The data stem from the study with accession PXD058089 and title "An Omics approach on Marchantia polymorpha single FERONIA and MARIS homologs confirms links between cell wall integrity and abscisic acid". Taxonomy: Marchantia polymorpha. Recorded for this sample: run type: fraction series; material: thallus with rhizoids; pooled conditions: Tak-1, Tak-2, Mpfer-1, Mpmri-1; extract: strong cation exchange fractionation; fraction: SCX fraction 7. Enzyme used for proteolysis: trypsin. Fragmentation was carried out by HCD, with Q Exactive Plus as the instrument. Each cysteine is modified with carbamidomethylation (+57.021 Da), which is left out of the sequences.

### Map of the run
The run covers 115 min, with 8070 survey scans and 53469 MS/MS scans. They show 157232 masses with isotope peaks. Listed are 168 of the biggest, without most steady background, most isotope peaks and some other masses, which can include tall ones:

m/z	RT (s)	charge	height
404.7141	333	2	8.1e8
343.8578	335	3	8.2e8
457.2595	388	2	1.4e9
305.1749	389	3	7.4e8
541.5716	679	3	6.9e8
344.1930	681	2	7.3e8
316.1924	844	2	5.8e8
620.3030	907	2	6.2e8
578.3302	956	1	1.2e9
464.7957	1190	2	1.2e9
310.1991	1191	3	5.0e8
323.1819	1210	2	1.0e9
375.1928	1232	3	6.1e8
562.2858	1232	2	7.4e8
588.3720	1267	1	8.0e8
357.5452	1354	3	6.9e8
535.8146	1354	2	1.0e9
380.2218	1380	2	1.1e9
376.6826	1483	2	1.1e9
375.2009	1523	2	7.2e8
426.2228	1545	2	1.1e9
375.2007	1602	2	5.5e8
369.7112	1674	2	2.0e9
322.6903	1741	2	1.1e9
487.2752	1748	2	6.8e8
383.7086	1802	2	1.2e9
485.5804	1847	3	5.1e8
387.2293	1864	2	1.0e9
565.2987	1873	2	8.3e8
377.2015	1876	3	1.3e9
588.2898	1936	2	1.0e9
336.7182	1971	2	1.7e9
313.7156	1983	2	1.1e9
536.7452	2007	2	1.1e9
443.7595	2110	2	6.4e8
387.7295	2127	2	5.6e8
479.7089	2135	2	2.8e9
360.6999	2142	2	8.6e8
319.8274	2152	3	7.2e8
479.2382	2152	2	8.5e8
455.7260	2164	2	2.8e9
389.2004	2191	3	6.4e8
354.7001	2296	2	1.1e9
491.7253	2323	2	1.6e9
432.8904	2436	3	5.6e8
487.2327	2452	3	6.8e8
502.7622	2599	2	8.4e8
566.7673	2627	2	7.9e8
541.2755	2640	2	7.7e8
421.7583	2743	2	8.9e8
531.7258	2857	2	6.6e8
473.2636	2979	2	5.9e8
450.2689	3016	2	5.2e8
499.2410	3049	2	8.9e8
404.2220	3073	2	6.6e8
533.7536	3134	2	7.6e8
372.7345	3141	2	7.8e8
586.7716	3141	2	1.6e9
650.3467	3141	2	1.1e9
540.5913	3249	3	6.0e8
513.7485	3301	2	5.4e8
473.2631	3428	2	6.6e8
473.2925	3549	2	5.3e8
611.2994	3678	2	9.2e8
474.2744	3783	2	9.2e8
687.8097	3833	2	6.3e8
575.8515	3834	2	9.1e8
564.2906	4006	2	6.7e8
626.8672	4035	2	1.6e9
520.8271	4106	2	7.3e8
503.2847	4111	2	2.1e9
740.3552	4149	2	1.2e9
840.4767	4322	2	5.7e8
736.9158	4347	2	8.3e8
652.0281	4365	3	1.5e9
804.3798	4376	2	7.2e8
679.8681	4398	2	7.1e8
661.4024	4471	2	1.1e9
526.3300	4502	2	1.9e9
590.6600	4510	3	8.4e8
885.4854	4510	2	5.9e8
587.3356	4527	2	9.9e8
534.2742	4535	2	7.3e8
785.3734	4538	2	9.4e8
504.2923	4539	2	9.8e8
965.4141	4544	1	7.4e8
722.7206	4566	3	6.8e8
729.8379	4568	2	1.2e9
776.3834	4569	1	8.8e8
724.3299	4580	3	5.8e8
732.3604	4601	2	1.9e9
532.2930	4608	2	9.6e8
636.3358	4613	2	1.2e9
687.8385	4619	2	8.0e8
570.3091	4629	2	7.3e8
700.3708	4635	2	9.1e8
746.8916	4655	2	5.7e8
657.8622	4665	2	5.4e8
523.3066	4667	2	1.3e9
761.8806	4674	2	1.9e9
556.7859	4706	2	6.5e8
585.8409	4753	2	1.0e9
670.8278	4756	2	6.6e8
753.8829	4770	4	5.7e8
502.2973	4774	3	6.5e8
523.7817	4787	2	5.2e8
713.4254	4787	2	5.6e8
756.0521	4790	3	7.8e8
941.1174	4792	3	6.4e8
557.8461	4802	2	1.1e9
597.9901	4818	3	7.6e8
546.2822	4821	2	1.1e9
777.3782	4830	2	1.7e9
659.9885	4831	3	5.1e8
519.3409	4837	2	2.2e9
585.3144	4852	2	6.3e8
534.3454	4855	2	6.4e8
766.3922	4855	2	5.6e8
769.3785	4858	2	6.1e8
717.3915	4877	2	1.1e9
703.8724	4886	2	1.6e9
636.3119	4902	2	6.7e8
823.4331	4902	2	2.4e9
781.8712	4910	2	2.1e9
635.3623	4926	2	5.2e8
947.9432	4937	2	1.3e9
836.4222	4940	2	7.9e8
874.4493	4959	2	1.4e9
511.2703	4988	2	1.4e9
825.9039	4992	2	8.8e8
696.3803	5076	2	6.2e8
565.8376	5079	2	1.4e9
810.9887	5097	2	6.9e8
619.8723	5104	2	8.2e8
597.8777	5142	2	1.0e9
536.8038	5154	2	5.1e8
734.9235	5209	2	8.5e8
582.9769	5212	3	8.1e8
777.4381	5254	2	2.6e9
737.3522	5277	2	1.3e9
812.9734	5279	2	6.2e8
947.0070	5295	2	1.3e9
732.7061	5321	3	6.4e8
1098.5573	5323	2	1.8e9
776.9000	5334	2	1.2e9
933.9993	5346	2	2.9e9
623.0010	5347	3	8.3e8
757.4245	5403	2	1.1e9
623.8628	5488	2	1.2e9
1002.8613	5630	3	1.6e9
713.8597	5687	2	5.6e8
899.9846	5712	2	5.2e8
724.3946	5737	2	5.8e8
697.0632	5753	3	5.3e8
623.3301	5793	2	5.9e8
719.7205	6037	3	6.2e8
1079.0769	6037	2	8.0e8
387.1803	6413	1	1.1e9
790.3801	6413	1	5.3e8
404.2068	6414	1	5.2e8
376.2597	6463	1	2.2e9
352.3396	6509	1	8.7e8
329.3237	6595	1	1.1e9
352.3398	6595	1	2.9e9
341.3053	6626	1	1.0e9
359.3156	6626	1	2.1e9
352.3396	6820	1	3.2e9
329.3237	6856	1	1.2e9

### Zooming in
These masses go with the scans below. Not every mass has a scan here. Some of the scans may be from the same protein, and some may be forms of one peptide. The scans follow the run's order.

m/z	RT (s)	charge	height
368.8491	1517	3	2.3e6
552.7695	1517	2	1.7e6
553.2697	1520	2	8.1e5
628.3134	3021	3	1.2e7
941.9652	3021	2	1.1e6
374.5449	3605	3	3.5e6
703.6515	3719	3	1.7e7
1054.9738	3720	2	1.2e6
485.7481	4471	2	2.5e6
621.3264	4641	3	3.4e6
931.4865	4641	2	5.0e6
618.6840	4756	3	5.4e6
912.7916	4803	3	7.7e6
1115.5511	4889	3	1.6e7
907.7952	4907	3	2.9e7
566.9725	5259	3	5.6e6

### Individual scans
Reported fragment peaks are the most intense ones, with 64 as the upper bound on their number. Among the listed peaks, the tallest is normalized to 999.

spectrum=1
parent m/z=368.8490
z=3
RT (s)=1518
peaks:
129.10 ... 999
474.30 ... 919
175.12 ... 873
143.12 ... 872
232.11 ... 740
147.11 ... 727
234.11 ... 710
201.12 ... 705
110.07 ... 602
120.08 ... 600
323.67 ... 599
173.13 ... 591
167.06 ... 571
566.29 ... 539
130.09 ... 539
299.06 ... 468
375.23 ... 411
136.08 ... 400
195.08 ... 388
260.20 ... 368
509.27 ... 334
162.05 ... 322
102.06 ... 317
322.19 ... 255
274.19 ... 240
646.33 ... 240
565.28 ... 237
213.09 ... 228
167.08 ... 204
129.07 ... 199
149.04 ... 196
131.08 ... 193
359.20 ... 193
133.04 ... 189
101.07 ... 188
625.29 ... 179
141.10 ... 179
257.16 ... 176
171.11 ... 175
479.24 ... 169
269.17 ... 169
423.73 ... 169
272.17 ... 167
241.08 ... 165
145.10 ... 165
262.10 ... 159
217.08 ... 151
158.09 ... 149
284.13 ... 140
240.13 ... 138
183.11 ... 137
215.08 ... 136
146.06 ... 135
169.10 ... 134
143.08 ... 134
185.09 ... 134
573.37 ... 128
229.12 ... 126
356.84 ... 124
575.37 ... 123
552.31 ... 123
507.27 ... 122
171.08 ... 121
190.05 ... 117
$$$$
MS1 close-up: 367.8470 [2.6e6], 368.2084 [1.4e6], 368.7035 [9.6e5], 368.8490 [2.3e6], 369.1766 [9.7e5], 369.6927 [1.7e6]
Top candidate: EESIHSFQK (confident)
Labelled peaks: 147.11 [y1], 509.27 [y4], 646.33 [y5], 323.67 [y5++], 423.73 [y7++], 129.10 [y1-H2O], 130.09 [y1-NH3], 257.16 [y2-H2O], 479.24 [y8-H2O++], 241.08 [b2-H2O], 102.06 [a1], 101.07 [imm. Q], 110.07 [imm. H], 120.08 [imm. F]

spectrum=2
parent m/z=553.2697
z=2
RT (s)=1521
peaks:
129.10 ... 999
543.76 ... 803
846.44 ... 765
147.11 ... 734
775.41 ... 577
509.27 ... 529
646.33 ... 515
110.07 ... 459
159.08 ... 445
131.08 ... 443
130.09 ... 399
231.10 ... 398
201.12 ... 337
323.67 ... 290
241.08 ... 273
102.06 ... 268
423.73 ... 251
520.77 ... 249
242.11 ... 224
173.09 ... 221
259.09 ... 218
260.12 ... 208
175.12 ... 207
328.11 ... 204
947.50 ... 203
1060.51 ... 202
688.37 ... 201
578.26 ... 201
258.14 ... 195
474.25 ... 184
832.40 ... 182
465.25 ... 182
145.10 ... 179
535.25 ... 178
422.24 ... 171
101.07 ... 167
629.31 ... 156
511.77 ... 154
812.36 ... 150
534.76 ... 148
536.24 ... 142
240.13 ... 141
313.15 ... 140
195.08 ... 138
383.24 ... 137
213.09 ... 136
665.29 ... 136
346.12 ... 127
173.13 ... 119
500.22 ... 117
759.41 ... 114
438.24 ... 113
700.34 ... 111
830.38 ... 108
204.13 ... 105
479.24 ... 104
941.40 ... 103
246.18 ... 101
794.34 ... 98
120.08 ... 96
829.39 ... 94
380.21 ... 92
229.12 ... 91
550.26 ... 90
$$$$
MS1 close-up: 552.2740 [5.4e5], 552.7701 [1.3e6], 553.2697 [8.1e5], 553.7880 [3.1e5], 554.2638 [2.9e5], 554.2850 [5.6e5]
Top candidate: EESIHSFQK picked at isotope +1 (confident)
Labelled peaks: 147.11 [y1], 422.24 [y3], 509.27 [y4], 646.33 [y5], 323.67 [y5++], 759.41 [y6], 380.21 [y6++], 846.44 [y7], 423.73 [y7++], 259.09 [b2], 346.12 [b3], 129.10 [y1-H2O], 130.09 [y1-NH3], 258.14 [y2-NH3], 629.31 [y5-NH3], 479.24 [y8-H2O++], 241.08 [b2-H2O], 328.11 [b3-H2O], 578.26 [b5-H2O], 665.29 [b6-H2O], 812.36 [b7-H2O], 941.40 [b8-NH3], 102.06 [a1], 231.10 [a2], 543.76 [precursor-H2O++], 173.13 [internal SI-CO], 201.12 [internal SI], 500.22 [internal HSFQ], 101.07 [imm. Q], 110.07 [imm. H], 120.08 [imm. F]

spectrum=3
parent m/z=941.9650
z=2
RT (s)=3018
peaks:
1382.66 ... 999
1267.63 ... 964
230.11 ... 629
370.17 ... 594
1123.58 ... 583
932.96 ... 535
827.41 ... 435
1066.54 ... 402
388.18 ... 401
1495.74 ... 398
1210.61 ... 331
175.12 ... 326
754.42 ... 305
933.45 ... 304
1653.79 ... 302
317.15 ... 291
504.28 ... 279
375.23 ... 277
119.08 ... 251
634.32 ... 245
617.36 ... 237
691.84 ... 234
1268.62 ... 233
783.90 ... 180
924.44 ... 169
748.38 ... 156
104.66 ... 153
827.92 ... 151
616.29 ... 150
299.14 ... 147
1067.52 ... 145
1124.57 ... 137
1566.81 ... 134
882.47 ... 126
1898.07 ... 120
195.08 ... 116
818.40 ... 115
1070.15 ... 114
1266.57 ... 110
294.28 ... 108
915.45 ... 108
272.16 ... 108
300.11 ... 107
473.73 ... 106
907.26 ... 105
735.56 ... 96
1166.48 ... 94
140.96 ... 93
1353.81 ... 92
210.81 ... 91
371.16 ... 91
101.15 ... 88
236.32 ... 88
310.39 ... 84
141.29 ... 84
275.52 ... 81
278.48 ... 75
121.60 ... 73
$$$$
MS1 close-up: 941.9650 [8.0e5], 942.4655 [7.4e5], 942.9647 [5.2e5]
Top candidate: TQSAIDGSGPSQHLESIR (confident)
Labelled peaks: 175.12 [y1], 375.23 [y3], 504.28 [y4], 617.36 [y5], 754.42 [y6], 882.47 [y7], 1066.54 [y9], 1123.58 [y10], 1210.61 [y11], 1267.63 [y12], 634.32 [y12++], 1382.66 [y13], 691.84 [y13++], 1495.74 [y14], 748.38 [y14++], 783.90 [y15++], 827.41 [y16++], 230.11 [b2], 317.15 [b3], 388.18 [b4], 616.29 [b6], 1266.57 [b13], 818.40 [y16-H2O++], 299.14 [b3-H2O], 300.11 [b3-NH3], 370.17 [b4-H2O], 371.16 [b4-NH3], 932.96 [precursor-H2O++], 933.45 [precursor-NH3++], 272.16 [internal SAI]

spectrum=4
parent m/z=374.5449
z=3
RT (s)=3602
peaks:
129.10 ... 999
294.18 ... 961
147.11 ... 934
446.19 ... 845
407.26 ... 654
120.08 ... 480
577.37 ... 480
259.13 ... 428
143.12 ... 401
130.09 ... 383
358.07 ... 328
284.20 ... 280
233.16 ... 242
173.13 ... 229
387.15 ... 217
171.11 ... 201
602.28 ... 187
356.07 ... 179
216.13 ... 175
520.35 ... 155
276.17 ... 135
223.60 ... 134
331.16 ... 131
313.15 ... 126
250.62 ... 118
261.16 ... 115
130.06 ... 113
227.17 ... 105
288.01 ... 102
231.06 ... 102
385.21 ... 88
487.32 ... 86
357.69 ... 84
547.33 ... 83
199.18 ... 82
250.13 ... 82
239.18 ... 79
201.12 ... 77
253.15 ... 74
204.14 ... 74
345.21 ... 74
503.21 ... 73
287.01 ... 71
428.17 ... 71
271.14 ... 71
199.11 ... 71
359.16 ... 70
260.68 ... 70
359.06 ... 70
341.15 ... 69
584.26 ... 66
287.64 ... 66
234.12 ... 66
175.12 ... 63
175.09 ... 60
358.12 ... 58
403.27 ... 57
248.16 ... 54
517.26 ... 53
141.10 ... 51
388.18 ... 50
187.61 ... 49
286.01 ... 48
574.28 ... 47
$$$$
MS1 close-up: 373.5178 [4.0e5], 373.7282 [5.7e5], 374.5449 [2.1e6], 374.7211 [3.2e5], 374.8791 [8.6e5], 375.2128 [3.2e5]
Top candidate: SKDDVGLLFK (confident)
Labelled peaks: 147.11 [y1], 294.18 [y2], 407.26 [y3], 204.14 [y3++], 520.35 [y4], 260.68 [y4++], 577.37 [y5], 216.13 [b2], 331.16 [b3], 446.19 [b4], 223.60 [b4++], 602.28 [b6], 129.10 [y1-H2O], 130.09 [y1-NH3], 276.17 [y2-H2O], 199.11 [b2-NH3], 313.15 [b3-H2O], 428.17 [b4-H2O], 584.26 [b6-H2O], 574.28 [a6], 143.12 [internal GL-CO], 171.11 [internal GL], 199.18 [internal LL-CO], 227.17 [internal LL], 231.06 [internal DD], 233.16 [internal LF-CO], 261.16 [internal LF], 284.20 [internal GLL], 359.16 [internal KDD], 385.21 [internal DVGL], 387.15 [internal DDVG], 120.08 [imm. F]

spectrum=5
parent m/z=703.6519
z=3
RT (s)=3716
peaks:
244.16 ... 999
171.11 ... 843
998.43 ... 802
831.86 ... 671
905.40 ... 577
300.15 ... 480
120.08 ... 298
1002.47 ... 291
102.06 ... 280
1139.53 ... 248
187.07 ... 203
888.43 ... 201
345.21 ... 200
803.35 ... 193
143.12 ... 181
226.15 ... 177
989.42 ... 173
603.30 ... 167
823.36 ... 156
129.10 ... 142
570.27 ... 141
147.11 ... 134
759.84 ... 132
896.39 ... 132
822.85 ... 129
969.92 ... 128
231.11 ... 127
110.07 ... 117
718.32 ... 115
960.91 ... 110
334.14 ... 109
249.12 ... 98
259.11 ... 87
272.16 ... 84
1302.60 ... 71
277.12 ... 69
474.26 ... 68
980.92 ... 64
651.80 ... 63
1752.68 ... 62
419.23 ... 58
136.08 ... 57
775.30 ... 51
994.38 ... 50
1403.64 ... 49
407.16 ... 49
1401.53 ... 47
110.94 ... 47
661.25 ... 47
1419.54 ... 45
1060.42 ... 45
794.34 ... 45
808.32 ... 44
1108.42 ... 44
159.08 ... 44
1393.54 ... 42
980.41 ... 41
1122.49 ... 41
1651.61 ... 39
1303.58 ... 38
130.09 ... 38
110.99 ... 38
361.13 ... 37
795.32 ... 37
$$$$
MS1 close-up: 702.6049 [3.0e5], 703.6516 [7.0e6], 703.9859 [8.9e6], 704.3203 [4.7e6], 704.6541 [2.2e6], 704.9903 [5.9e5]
Top candidate: IGEFGSDTYHNGLDEETPK (confident)
Labelled peaks: 147.11 [y1], 244.16 [y2], 345.21 [y3], 474.26 [y4], 603.30 [y5], 718.32 [y6], 888.43 [y8], 1002.47 [y9], 1139.53 [y10], 570.27 [y10++], 651.80 [y11++], 1403.64 [y12], 759.84 [y13++], 803.35 [y14++], 831.86 [y15++], 905.40 [y16++], 969.92 [y17++], 998.43 [y18++], 171.11 [b2], 300.15 [b3], 129.10 [y1-H2O], 130.09 [y1-NH3], 226.15 [y2-H2O], 1122.49 [y10-NH3], 822.85 [y15-H2O++], 823.36 [y15-NH3++], 896.39 [y16-H2O++], 960.91 [y17-H2O++], 989.42 [y18-H2O++], 143.12 [a2], 272.16 [a3], 159.08 [internal GE-CO], 187.07 [internal GE], 249.12 [internal EF-CO], 259.11 [internal EF-H2O], 277.12 [internal EF], 334.14 [internal GEF], 361.13 [internal GSDT], 407.16 [internal FGSD], 102.06 [imm. E], 110.07 [imm. H], 120.08 [imm. F], 136.08 [imm. Y]

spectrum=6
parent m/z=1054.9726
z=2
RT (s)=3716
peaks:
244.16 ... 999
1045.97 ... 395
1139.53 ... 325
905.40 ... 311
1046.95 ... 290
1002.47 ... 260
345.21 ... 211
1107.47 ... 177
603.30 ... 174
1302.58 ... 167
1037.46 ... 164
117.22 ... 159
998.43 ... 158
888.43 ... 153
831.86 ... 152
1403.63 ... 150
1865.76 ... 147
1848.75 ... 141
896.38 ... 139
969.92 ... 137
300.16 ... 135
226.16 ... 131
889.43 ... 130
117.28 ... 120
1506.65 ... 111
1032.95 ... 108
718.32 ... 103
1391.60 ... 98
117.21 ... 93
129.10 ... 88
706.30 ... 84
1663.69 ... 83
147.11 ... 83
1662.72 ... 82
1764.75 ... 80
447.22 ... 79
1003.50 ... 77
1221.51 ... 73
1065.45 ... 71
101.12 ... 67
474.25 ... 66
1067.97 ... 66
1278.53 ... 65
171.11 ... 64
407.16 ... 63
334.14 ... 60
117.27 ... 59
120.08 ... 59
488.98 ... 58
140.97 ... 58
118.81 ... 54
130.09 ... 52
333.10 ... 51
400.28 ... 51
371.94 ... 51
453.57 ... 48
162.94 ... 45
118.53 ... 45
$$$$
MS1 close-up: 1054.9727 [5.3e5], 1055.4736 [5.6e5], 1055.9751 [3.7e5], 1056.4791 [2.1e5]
The same neutral mass as scan 5, in a different charge state and at about the same time. The peaks in common include that scan's y8, y9, y10, y12, y15++, y16++, y17++ and y18++.
Top candidate: IGEFGSDTYHNGLDEETPK (confident)
Labelled peaks: 147.11 [y1], 244.16 [y2], 345.21 [y3], 474.25 [y4], 603.30 [y5], 718.32 [y6], 888.43 [y8], 1002.47 [y9], 1139.53 [y10], 1302.58 [y11], 1403.63 [y12], 1662.72 [y15], 831.86 [y15++], 905.40 [y16++], 969.92 [y17++], 998.43 [y18++], 171.11 [b2], 300.16 [b3], 447.22 [b4], 706.30 [b7], 1107.47 [b10], 1221.51 [b11], 1278.53 [b12], 1391.60 [b13], 1506.65 [b14], 1865.76 [b17], 129.10 [y1-H2O], 130.09 [y1-NH3], 226.16 [y2-H2O], 896.38 [y16-H2O++], 1848.75 [b17-NH3], 1045.97 [precursor-H2O++], 334.14 [internal GEF], 407.16 [internal FGSD], 120.08 [imm. F]

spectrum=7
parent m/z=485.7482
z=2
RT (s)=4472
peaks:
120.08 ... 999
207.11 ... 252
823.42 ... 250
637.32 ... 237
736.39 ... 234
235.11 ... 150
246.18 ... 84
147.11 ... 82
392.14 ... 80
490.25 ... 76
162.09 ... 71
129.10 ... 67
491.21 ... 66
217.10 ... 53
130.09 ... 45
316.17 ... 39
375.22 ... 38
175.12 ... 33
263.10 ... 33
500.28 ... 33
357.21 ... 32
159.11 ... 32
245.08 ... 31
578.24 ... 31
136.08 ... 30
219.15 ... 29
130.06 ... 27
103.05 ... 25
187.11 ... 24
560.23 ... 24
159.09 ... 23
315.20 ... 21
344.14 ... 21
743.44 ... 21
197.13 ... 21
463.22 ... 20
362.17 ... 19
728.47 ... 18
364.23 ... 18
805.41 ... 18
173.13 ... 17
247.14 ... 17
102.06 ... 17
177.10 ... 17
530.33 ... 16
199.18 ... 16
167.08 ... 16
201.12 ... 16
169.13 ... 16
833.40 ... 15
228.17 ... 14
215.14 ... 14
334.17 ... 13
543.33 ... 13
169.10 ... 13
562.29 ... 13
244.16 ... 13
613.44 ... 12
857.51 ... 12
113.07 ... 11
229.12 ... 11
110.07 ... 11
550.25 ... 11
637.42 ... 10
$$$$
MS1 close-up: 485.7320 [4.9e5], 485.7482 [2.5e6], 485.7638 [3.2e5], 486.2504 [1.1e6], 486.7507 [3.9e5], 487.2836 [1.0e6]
Top candidate: FSVFDEVK (confident)
Labelled peaks: 147.11 [y1], 246.18 [y2], 375.22 [y3], 490.25 [y4], 637.32 [y5], 736.39 [y6], 823.42 [y7], 235.11 [b2], 334.17 [b3], 129.10 [y1-H2O], 130.09 [y1-NH3], 228.17 [y2-H2O], 357.21 [y3-H2O], 805.41 [y7-H2O], 217.10 [b2-H2O], 316.17 [b3-H2O], 207.11 [a2], 159.11 [internal SV-CO], 169.10 [internal SV-H2O], 187.11 [internal SV], 201.12 [internal EV-CO], 219.15 [internal VF-CO], 229.12 [internal EV], 245.08 [internal DE], 247.14 [internal VF], 263.10 [internal FD], 344.14 [internal DEV], 362.17 [internal VFD], 392.14 [internal FDE], 491.21 [internal VFDE], 102.06 [imm. E], 120.08 [imm. F]

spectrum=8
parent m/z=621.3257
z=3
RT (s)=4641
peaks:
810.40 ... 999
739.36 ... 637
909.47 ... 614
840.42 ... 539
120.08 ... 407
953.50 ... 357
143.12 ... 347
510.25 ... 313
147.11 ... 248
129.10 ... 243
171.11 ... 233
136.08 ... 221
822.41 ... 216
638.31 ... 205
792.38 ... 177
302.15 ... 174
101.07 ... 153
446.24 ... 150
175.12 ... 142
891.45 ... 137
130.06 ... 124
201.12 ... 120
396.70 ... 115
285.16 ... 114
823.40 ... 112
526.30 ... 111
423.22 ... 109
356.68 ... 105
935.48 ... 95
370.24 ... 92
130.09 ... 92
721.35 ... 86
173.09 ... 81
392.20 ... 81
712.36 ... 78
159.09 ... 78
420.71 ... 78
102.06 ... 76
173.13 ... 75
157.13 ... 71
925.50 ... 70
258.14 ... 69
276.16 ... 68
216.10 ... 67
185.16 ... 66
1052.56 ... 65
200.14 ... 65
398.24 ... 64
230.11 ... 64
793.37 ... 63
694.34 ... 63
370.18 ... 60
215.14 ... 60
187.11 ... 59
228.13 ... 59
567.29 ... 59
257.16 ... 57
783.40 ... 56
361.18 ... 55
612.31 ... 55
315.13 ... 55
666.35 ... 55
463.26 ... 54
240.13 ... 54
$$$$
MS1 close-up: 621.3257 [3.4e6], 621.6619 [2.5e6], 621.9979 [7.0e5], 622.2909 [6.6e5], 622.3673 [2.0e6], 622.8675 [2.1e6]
Top candidate: LGGGLQEGAGIVATQSFEK (confident)
Labelled peaks: 147.11 [y1], 276.16 [y2], 423.22 [y3], 510.25 [y4], 638.31 [y5], 739.36 [y6], 370.18 [y6++], 810.40 [y7], 909.47 [y8], 171.11 [b2], 228.13 [b3], 285.16 [b4], 398.24 [b5], 526.30 [b6], 712.36 [b8], 783.40 [b9], 840.42 [b10], 953.50 [b11], 1052.56 [b12], 129.10 [y1-H2O], 130.09 [y1-NH3], 258.14 [y2-H2O], 721.35 [y6-H2O], 361.18 [y6-H2O++], 792.38 [y7-H2O], 793.37 [y7-NH3], 396.70 [y7-H2O++], 891.45 [y8-H2O], 446.24 [y8-H2O++], 694.34 [b8-H2O], 822.41 [b10-H2O], 823.40 [b10-NH3], 143.12 [a2], 200.14 [a3], 257.16 [a4], 370.24 [a5], 925.50 [a11], 173.09 [internal AT], 216.10 [internal QS], 230.11 [internal TQ], 315.13 [internal QEG], 101.07 [imm. Q], 102.06 [imm. E], 120.08 [imm. F]

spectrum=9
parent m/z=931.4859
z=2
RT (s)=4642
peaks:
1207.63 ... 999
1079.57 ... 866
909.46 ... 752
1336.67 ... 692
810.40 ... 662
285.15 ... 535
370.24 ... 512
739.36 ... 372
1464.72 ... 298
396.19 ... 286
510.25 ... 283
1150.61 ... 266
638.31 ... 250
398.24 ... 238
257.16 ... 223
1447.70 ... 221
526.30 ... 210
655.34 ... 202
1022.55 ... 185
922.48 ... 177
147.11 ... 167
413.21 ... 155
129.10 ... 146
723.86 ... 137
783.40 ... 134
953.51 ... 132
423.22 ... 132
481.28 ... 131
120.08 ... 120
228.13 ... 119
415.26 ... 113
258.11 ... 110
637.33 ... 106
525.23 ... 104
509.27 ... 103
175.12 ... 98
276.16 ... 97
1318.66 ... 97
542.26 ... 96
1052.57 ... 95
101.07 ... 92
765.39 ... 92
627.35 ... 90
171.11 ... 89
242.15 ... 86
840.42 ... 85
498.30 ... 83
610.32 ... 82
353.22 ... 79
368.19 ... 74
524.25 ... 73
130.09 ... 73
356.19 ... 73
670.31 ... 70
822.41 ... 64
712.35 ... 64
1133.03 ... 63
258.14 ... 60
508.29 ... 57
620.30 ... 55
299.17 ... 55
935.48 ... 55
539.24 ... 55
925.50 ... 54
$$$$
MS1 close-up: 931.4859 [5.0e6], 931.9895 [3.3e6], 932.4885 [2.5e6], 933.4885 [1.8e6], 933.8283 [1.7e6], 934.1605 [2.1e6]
The same neutral mass as scan 8, at another charge and at about the same time. The peaks in common include that scan's y1, y2, y3, y4, y5, y6, y7 and y8.
Top candidate: LGGGLQEGAGIVATQSFEK (confident)
Labelled peaks: 147.11 [y1], 276.16 [y2], 423.22 [y3], 510.25 [y4], 638.31 [y5], 739.36 [y6], 810.40 [y7], 909.46 [y8], 1022.55 [y9], 1079.57 [y10], 1150.61 [y11], 1207.63 [y12], 1336.67 [y13], 1464.72 [y14], 171.11 [b2], 228.13 [b3], 285.15 [b4], 398.24 [b5], 526.30 [b6], 655.34 [b7], 712.35 [b8], 783.40 [b9], 840.42 [b10], 953.51 [b11], 1052.57 [b12], 129.10 [y1-H2O], 130.09 [y1-NH3], 258.14 [y2-H2O], 620.30 [y5-H2O], 1318.66 [y13-H2O], 1447.70 [y14-NH3], 723.86 [y14-H2O++], 508.29 [b6-H2O], 509.27 [b6-NH3], 637.33 [b7-H2O], 765.39 [b9-H2O], 822.41 [b10-H2O], 257.16 [a4], 370.24 [a5], 498.30 [a6], 627.35 [a7], 922.48 [precursor-H2O++], 242.15 [internal LQ], 258.11 [internal QE], 299.17 [internal GLQ], 356.19 [internal GGLQ], 101.07 [imm. Q], 120.08 [imm. F]

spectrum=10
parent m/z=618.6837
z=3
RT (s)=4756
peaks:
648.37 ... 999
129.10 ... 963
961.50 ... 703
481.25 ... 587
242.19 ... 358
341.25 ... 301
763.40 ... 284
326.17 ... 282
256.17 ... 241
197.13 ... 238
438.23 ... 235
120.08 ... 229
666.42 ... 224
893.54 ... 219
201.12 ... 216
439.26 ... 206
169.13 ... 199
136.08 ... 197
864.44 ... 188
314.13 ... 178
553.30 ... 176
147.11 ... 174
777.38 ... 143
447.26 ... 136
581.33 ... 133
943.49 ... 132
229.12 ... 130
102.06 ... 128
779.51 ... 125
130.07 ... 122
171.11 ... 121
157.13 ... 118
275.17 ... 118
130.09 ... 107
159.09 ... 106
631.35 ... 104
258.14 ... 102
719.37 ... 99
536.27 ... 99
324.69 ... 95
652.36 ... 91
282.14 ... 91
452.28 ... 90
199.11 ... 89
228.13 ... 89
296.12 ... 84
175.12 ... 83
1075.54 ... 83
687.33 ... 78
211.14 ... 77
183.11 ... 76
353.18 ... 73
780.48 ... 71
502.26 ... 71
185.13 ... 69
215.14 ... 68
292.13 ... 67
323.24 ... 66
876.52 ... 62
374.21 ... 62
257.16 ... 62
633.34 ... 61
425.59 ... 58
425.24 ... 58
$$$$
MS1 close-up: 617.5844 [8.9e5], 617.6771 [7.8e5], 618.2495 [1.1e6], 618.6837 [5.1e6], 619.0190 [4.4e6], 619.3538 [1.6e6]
Top candidate: IKVPVELNPTDPLYQK (confident)
Labelled peaks: 147.11 [y1], 275.17 [y2], 438.23 [y3], 648.37 [y5], 324.69 [y5++], 763.40 [y6], 864.44 [y7], 961.50 [y8], 481.25 [y8++], 1075.54 [y9], 242.19 [b2], 341.25 [b3], 666.42 [b6], 779.51 [b7], 893.54 [b8], 652.36 [b12++], 129.10 [y1-H2O], 130.09 [y1-NH3], 257.16 [y2-H2O], 258.14 [y2-NH3], 943.49 [y8-H2O], 323.24 [b3-H2O], 211.14 [b4-NH3++], 876.52 [b8-NH3], 169.13 [internal VP-CO], 171.11 [internal PT-CO], 197.13 [internal VP], 199.11 [internal PT], 201.12 [internal VE-CO], 228.13 [internal LN], 229.12 [internal VE], 292.13 [internal YQ], 296.12 [internal PTD-H2O], 314.13 [internal PTD], 326.17 [internal PVE], 374.21 [internal PLY], 425.24 [internal VPVE], 439.26 [internal PVEL], 502.26 [internal PLYQ], 553.30 [internal PVELN], 687.33 [internal PTDPLY], 102.06 [imm. E], 136.08 [imm. Y]

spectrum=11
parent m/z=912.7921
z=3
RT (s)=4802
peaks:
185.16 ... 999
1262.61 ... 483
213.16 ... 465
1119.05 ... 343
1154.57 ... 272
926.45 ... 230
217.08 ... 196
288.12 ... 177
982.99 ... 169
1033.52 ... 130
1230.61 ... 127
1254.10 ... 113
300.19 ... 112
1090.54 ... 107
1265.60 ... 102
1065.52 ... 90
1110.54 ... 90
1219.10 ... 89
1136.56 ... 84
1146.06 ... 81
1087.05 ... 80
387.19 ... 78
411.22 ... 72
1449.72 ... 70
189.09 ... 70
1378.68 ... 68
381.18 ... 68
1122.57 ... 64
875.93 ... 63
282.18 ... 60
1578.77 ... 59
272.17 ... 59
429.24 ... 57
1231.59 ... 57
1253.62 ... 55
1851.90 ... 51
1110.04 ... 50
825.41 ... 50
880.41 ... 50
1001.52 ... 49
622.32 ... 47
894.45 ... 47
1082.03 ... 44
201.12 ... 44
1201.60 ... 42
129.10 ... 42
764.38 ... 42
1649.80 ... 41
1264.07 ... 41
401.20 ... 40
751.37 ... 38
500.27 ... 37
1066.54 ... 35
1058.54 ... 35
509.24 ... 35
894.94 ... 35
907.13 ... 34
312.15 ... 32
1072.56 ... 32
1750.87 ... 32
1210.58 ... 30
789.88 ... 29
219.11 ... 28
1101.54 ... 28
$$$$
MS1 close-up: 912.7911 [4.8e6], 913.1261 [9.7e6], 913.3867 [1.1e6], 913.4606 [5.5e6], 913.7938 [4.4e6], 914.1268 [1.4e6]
Top candidate: VISEAGNTLTTAEALEAGKEELQM[+15.9949]SK (confident)
Labelled peaks: 381.18 [y3], 509.24 [y4], 622.32 [y5], 751.37 [y6], 880.41 [y7], 1065.52 [y9], 1136.56 [y10], 1265.60 [y11], 1378.68 [y12], 1449.72 [y13], 1578.77 [y14], 789.88 [y14++], 1649.80 [y15], 825.41 [y15++], 1750.87 [y16], 875.93 [y16++], 1851.90 [y17], 926.45 [y17++], 982.99 [y18++], 1033.52 [y19++], 1090.54 [y20++], 1119.05 [y21++], 1154.57 [y22++], 1219.10 [y23++], 1262.61 [y24++], 213.16 [b2], 300.19 [b3], 429.24 [b4], 500.27 [b5], 129.10 [y1-H2O], 1001.52 [y9-CH4SO], 1072.56 [y10-CH4SO], 1201.60 [y11-CH4SO], 894.45 [y17-CH4SO++], 1058.54 [y20-CH4SO++], 1082.03 [y20-NH3++], 1087.05 [y21-CH4SO++], 1110.04 [y21-H2O++], 1110.54 [y21-NH3++], 1122.57 [y22-CH4SO++], 1146.06 [y22-NH3++], 1210.58 [y23-NH3++], 1230.61 [y24-CH4SO++], 1254.10 [y24-NH3++], 282.18 [b3-H2O], 411.22 [b4-H2O], 185.16 [a2], 189.09 [internal SE-CO], 201.12 [internal IS], 217.08 [internal SE], 288.12 [internal SEA], 387.19 [internal KEE]

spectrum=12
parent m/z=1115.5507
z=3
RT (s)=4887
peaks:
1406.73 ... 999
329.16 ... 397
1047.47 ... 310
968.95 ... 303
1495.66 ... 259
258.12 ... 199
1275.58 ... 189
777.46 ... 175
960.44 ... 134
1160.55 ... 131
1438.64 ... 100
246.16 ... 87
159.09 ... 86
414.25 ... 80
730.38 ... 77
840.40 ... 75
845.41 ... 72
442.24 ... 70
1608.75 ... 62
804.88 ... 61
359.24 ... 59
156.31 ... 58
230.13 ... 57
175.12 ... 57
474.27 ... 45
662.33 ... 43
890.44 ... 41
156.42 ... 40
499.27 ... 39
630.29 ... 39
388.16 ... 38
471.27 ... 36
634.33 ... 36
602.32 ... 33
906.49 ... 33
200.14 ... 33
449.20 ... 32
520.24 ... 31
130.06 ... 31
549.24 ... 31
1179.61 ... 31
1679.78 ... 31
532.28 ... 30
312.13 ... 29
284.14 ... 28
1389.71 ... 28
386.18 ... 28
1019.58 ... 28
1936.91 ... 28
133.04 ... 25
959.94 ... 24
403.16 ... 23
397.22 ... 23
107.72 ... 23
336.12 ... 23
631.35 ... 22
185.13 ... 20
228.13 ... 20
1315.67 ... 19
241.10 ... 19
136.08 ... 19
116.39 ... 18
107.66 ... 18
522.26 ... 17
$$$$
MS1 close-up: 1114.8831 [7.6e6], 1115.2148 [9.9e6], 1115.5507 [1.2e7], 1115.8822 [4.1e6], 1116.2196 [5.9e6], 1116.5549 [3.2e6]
Top candidate: not identified

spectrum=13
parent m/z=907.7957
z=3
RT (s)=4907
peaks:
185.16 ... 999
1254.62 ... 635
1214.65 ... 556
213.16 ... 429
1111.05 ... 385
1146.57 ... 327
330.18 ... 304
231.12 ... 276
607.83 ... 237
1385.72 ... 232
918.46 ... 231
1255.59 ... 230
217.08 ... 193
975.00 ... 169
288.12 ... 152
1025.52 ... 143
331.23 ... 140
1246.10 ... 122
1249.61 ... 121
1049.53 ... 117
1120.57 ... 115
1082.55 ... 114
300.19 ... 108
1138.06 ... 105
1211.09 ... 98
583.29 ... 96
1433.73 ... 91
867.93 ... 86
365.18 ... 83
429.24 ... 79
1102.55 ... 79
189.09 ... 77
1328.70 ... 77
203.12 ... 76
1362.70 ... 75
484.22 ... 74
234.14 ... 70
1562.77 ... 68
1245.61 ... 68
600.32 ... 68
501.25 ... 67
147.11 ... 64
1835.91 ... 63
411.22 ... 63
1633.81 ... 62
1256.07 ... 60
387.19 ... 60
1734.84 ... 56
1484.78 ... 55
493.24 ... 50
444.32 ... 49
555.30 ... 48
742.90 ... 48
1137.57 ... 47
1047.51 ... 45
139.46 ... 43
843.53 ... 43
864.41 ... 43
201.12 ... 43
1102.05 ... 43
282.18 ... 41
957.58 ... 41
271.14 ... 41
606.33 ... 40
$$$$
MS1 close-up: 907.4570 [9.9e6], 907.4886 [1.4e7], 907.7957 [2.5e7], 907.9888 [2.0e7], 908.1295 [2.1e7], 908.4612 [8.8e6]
Top candidate: VISEAGNTLTTAEALEAGKEELQMSK picked at isotope +1 (confident)
Labelled peaks: 147.11 [y1], 234.14 [y2], 365.18 [y3], 493.24 [y4], 606.33 [y5], 864.41 [y7], 1049.53 [y9], 1120.57 [y10], 1249.61 [y11], 1362.70 [y12], 1433.73 [y13], 1562.77 [y14], 1633.81 [y15], 1734.84 [y16], 867.93 [y16++], 1835.91 [y17], 918.46 [y17++], 975.00 [y18++], 1025.52 [y19++], 1082.55 [y20++], 1111.05 [y21++], 1146.57 [y22++], 1211.09 [y23++], 1254.62 [y24++], 213.16 [b2], 300.19 [b3], 1102.55 [y10-H2O], 1102.05 [y21-H2O++], 1137.57 [y22-H2O++], 1138.06 [y22-NH3++], 1245.61 [y24-H2O++], 1246.10 [y24-NH3++], 282.18 [b3-H2O], 411.22 [b4-H2O], 185.16 [a2], 189.09 [internal SE-CO], 201.12 [internal IS], 217.08 [internal SE], 288.12 [internal SEA]

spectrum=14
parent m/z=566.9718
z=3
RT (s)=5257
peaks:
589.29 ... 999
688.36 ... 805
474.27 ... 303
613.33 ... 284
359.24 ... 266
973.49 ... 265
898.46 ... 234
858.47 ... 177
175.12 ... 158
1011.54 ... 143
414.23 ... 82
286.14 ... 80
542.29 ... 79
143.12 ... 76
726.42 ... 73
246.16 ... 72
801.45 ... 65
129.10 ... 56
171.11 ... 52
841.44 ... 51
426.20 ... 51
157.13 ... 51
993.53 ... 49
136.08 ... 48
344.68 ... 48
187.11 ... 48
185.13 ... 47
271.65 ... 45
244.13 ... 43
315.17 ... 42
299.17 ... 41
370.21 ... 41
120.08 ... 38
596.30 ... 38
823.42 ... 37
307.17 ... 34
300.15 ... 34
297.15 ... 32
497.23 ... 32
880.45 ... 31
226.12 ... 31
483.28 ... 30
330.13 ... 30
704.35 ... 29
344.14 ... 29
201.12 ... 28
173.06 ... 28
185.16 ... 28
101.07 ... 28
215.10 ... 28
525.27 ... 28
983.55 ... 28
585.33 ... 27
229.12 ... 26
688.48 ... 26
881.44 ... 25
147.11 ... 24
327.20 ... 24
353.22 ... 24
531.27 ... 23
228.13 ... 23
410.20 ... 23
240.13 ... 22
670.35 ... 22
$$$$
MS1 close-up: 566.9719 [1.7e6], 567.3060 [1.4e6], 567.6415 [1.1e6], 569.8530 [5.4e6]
Top candidate: DKAVQALDGLVDDLAR (confident)
Labelled peaks: 175.12 [y1], 246.16 [y2], 359.24 [y3], 474.27 [y4], 589.29 [y5], 688.36 [y6], 344.68 [y6++], 801.45 [y7], 858.47 [y8], 973.49 [y9], 244.13 [b2], 315.17 [b3], 414.23 [b4], 542.29 [b5], 271.65 [b5++], 613.33 [b6], 307.17 [b6++], 726.42 [b7], 841.44 [b8], 898.46 [b9], 1011.54 [b10], 670.35 [y6-H2O], 226.12 [b2-H2O], 297.15 [b3-H2O], 525.27 [b5-NH3], 596.30 [b6-NH3], 823.42 [b8-H2O], 880.45 [b9-H2O], 881.44 [b9-NH3], 993.53 [b10-H2O], 585.33 [a6], 983.55 [a10], 143.12 [internal AV-CO], 157.13 [internal AL-CO], 171.11 [internal AV], 173.06 [internal DG], 185.13 [internal AL], 187.11 [internal VD-CO], 201.12 [internal LD-CO], 215.10 [internal VD], 228.13 [internal VQ], 229.12 [internal LD], 286.14 [internal LDG], 299.17 [internal AVQ], 300.15 [internal ALD], 330.13 [internal VDD], 344.14 [internal DDL], 370.21 [internal AVQA], 101.07 [imm. Q]

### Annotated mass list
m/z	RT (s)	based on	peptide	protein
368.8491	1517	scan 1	EESIHSFQK	Radical SAM core domain-containing protein (A0A176WMR3)
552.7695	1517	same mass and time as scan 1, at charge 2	EESIHSFQK	Radical SAM core domain-containing protein (A0A176WMR3)
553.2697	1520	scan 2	EESIHSFQK picked at isotope +1	Radical SAM core domain-containing protein (A0A176WMR3)
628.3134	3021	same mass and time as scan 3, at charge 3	TQSAIDGSGPSQHLESIR	protein-histidine N-methyltransferase (A0AAF6C1H8)
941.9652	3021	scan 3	TQSAIDGSGPSQHLESIR	protein-histidine N-methyltransferase (A0AAF6C1H8)
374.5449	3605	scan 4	SKDDVGLLFK	protein-histidine N-methyltransferase (A0AAF6C1H8)
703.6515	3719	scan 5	IGEFGSDTYHNGLDEETPK	protein-histidine N-methyltransferase (A0AAF6C1H8)
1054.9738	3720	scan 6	IGEFGSDTYHNGLDEETPK	protein-histidine N-methyltransferase (A0AAF6C1H8)
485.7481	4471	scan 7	FSVFDEVK	Radical SAM core domain-containing protein (A0A176WMR3)
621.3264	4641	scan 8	LGGGLQEGAGIVATQSFEK	protein-histidine N-methyltransferase (A0AAF6C1H8)
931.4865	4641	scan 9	LGGGLQEGAGIVATQSFEK	protein-histidine N-methyltransferase (A0AAF6C1H8)
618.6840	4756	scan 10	IKVPVELNPTDPLYQK	protein-histidine N-methyltransferase (A0AAF6C1H8)
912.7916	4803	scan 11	VISEAGNTLTTAEALEAGKEELQM[+15.9949]SK	protein-histidine N-methyltransferase (A0AAF6C1H8)
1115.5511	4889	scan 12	unknown	-
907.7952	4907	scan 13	VISEAGNTLTTAEALEAGKEELQMSK picked at isotope +1	protein-histidine N-methyltransferase (A0AAF6C1H8)
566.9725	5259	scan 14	DKAVQALDGLVDDLAR	protein-histidine N-methyltransferase (A0AAF6C1H8)

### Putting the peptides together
- Scans 1, 2 and 7: 2 peptides of Radical SAM core domain-containing protein (AXG93_4875s1500, A0A176WMR3). These scans cover residues 6-13 and 315-323 of its 383 residues.
- Scans 3, 4, 5, 6, 8, 9, 10, 11, 13 and 14: 7 peptides of protein-histidine N-methyltransferase (Mp_7g19620, A0AAF6C1H8). These scans cover residues 24-39, 41-58, 106-124, 145-154, 367-382, 468-493 and 605-623 of its 684 residues.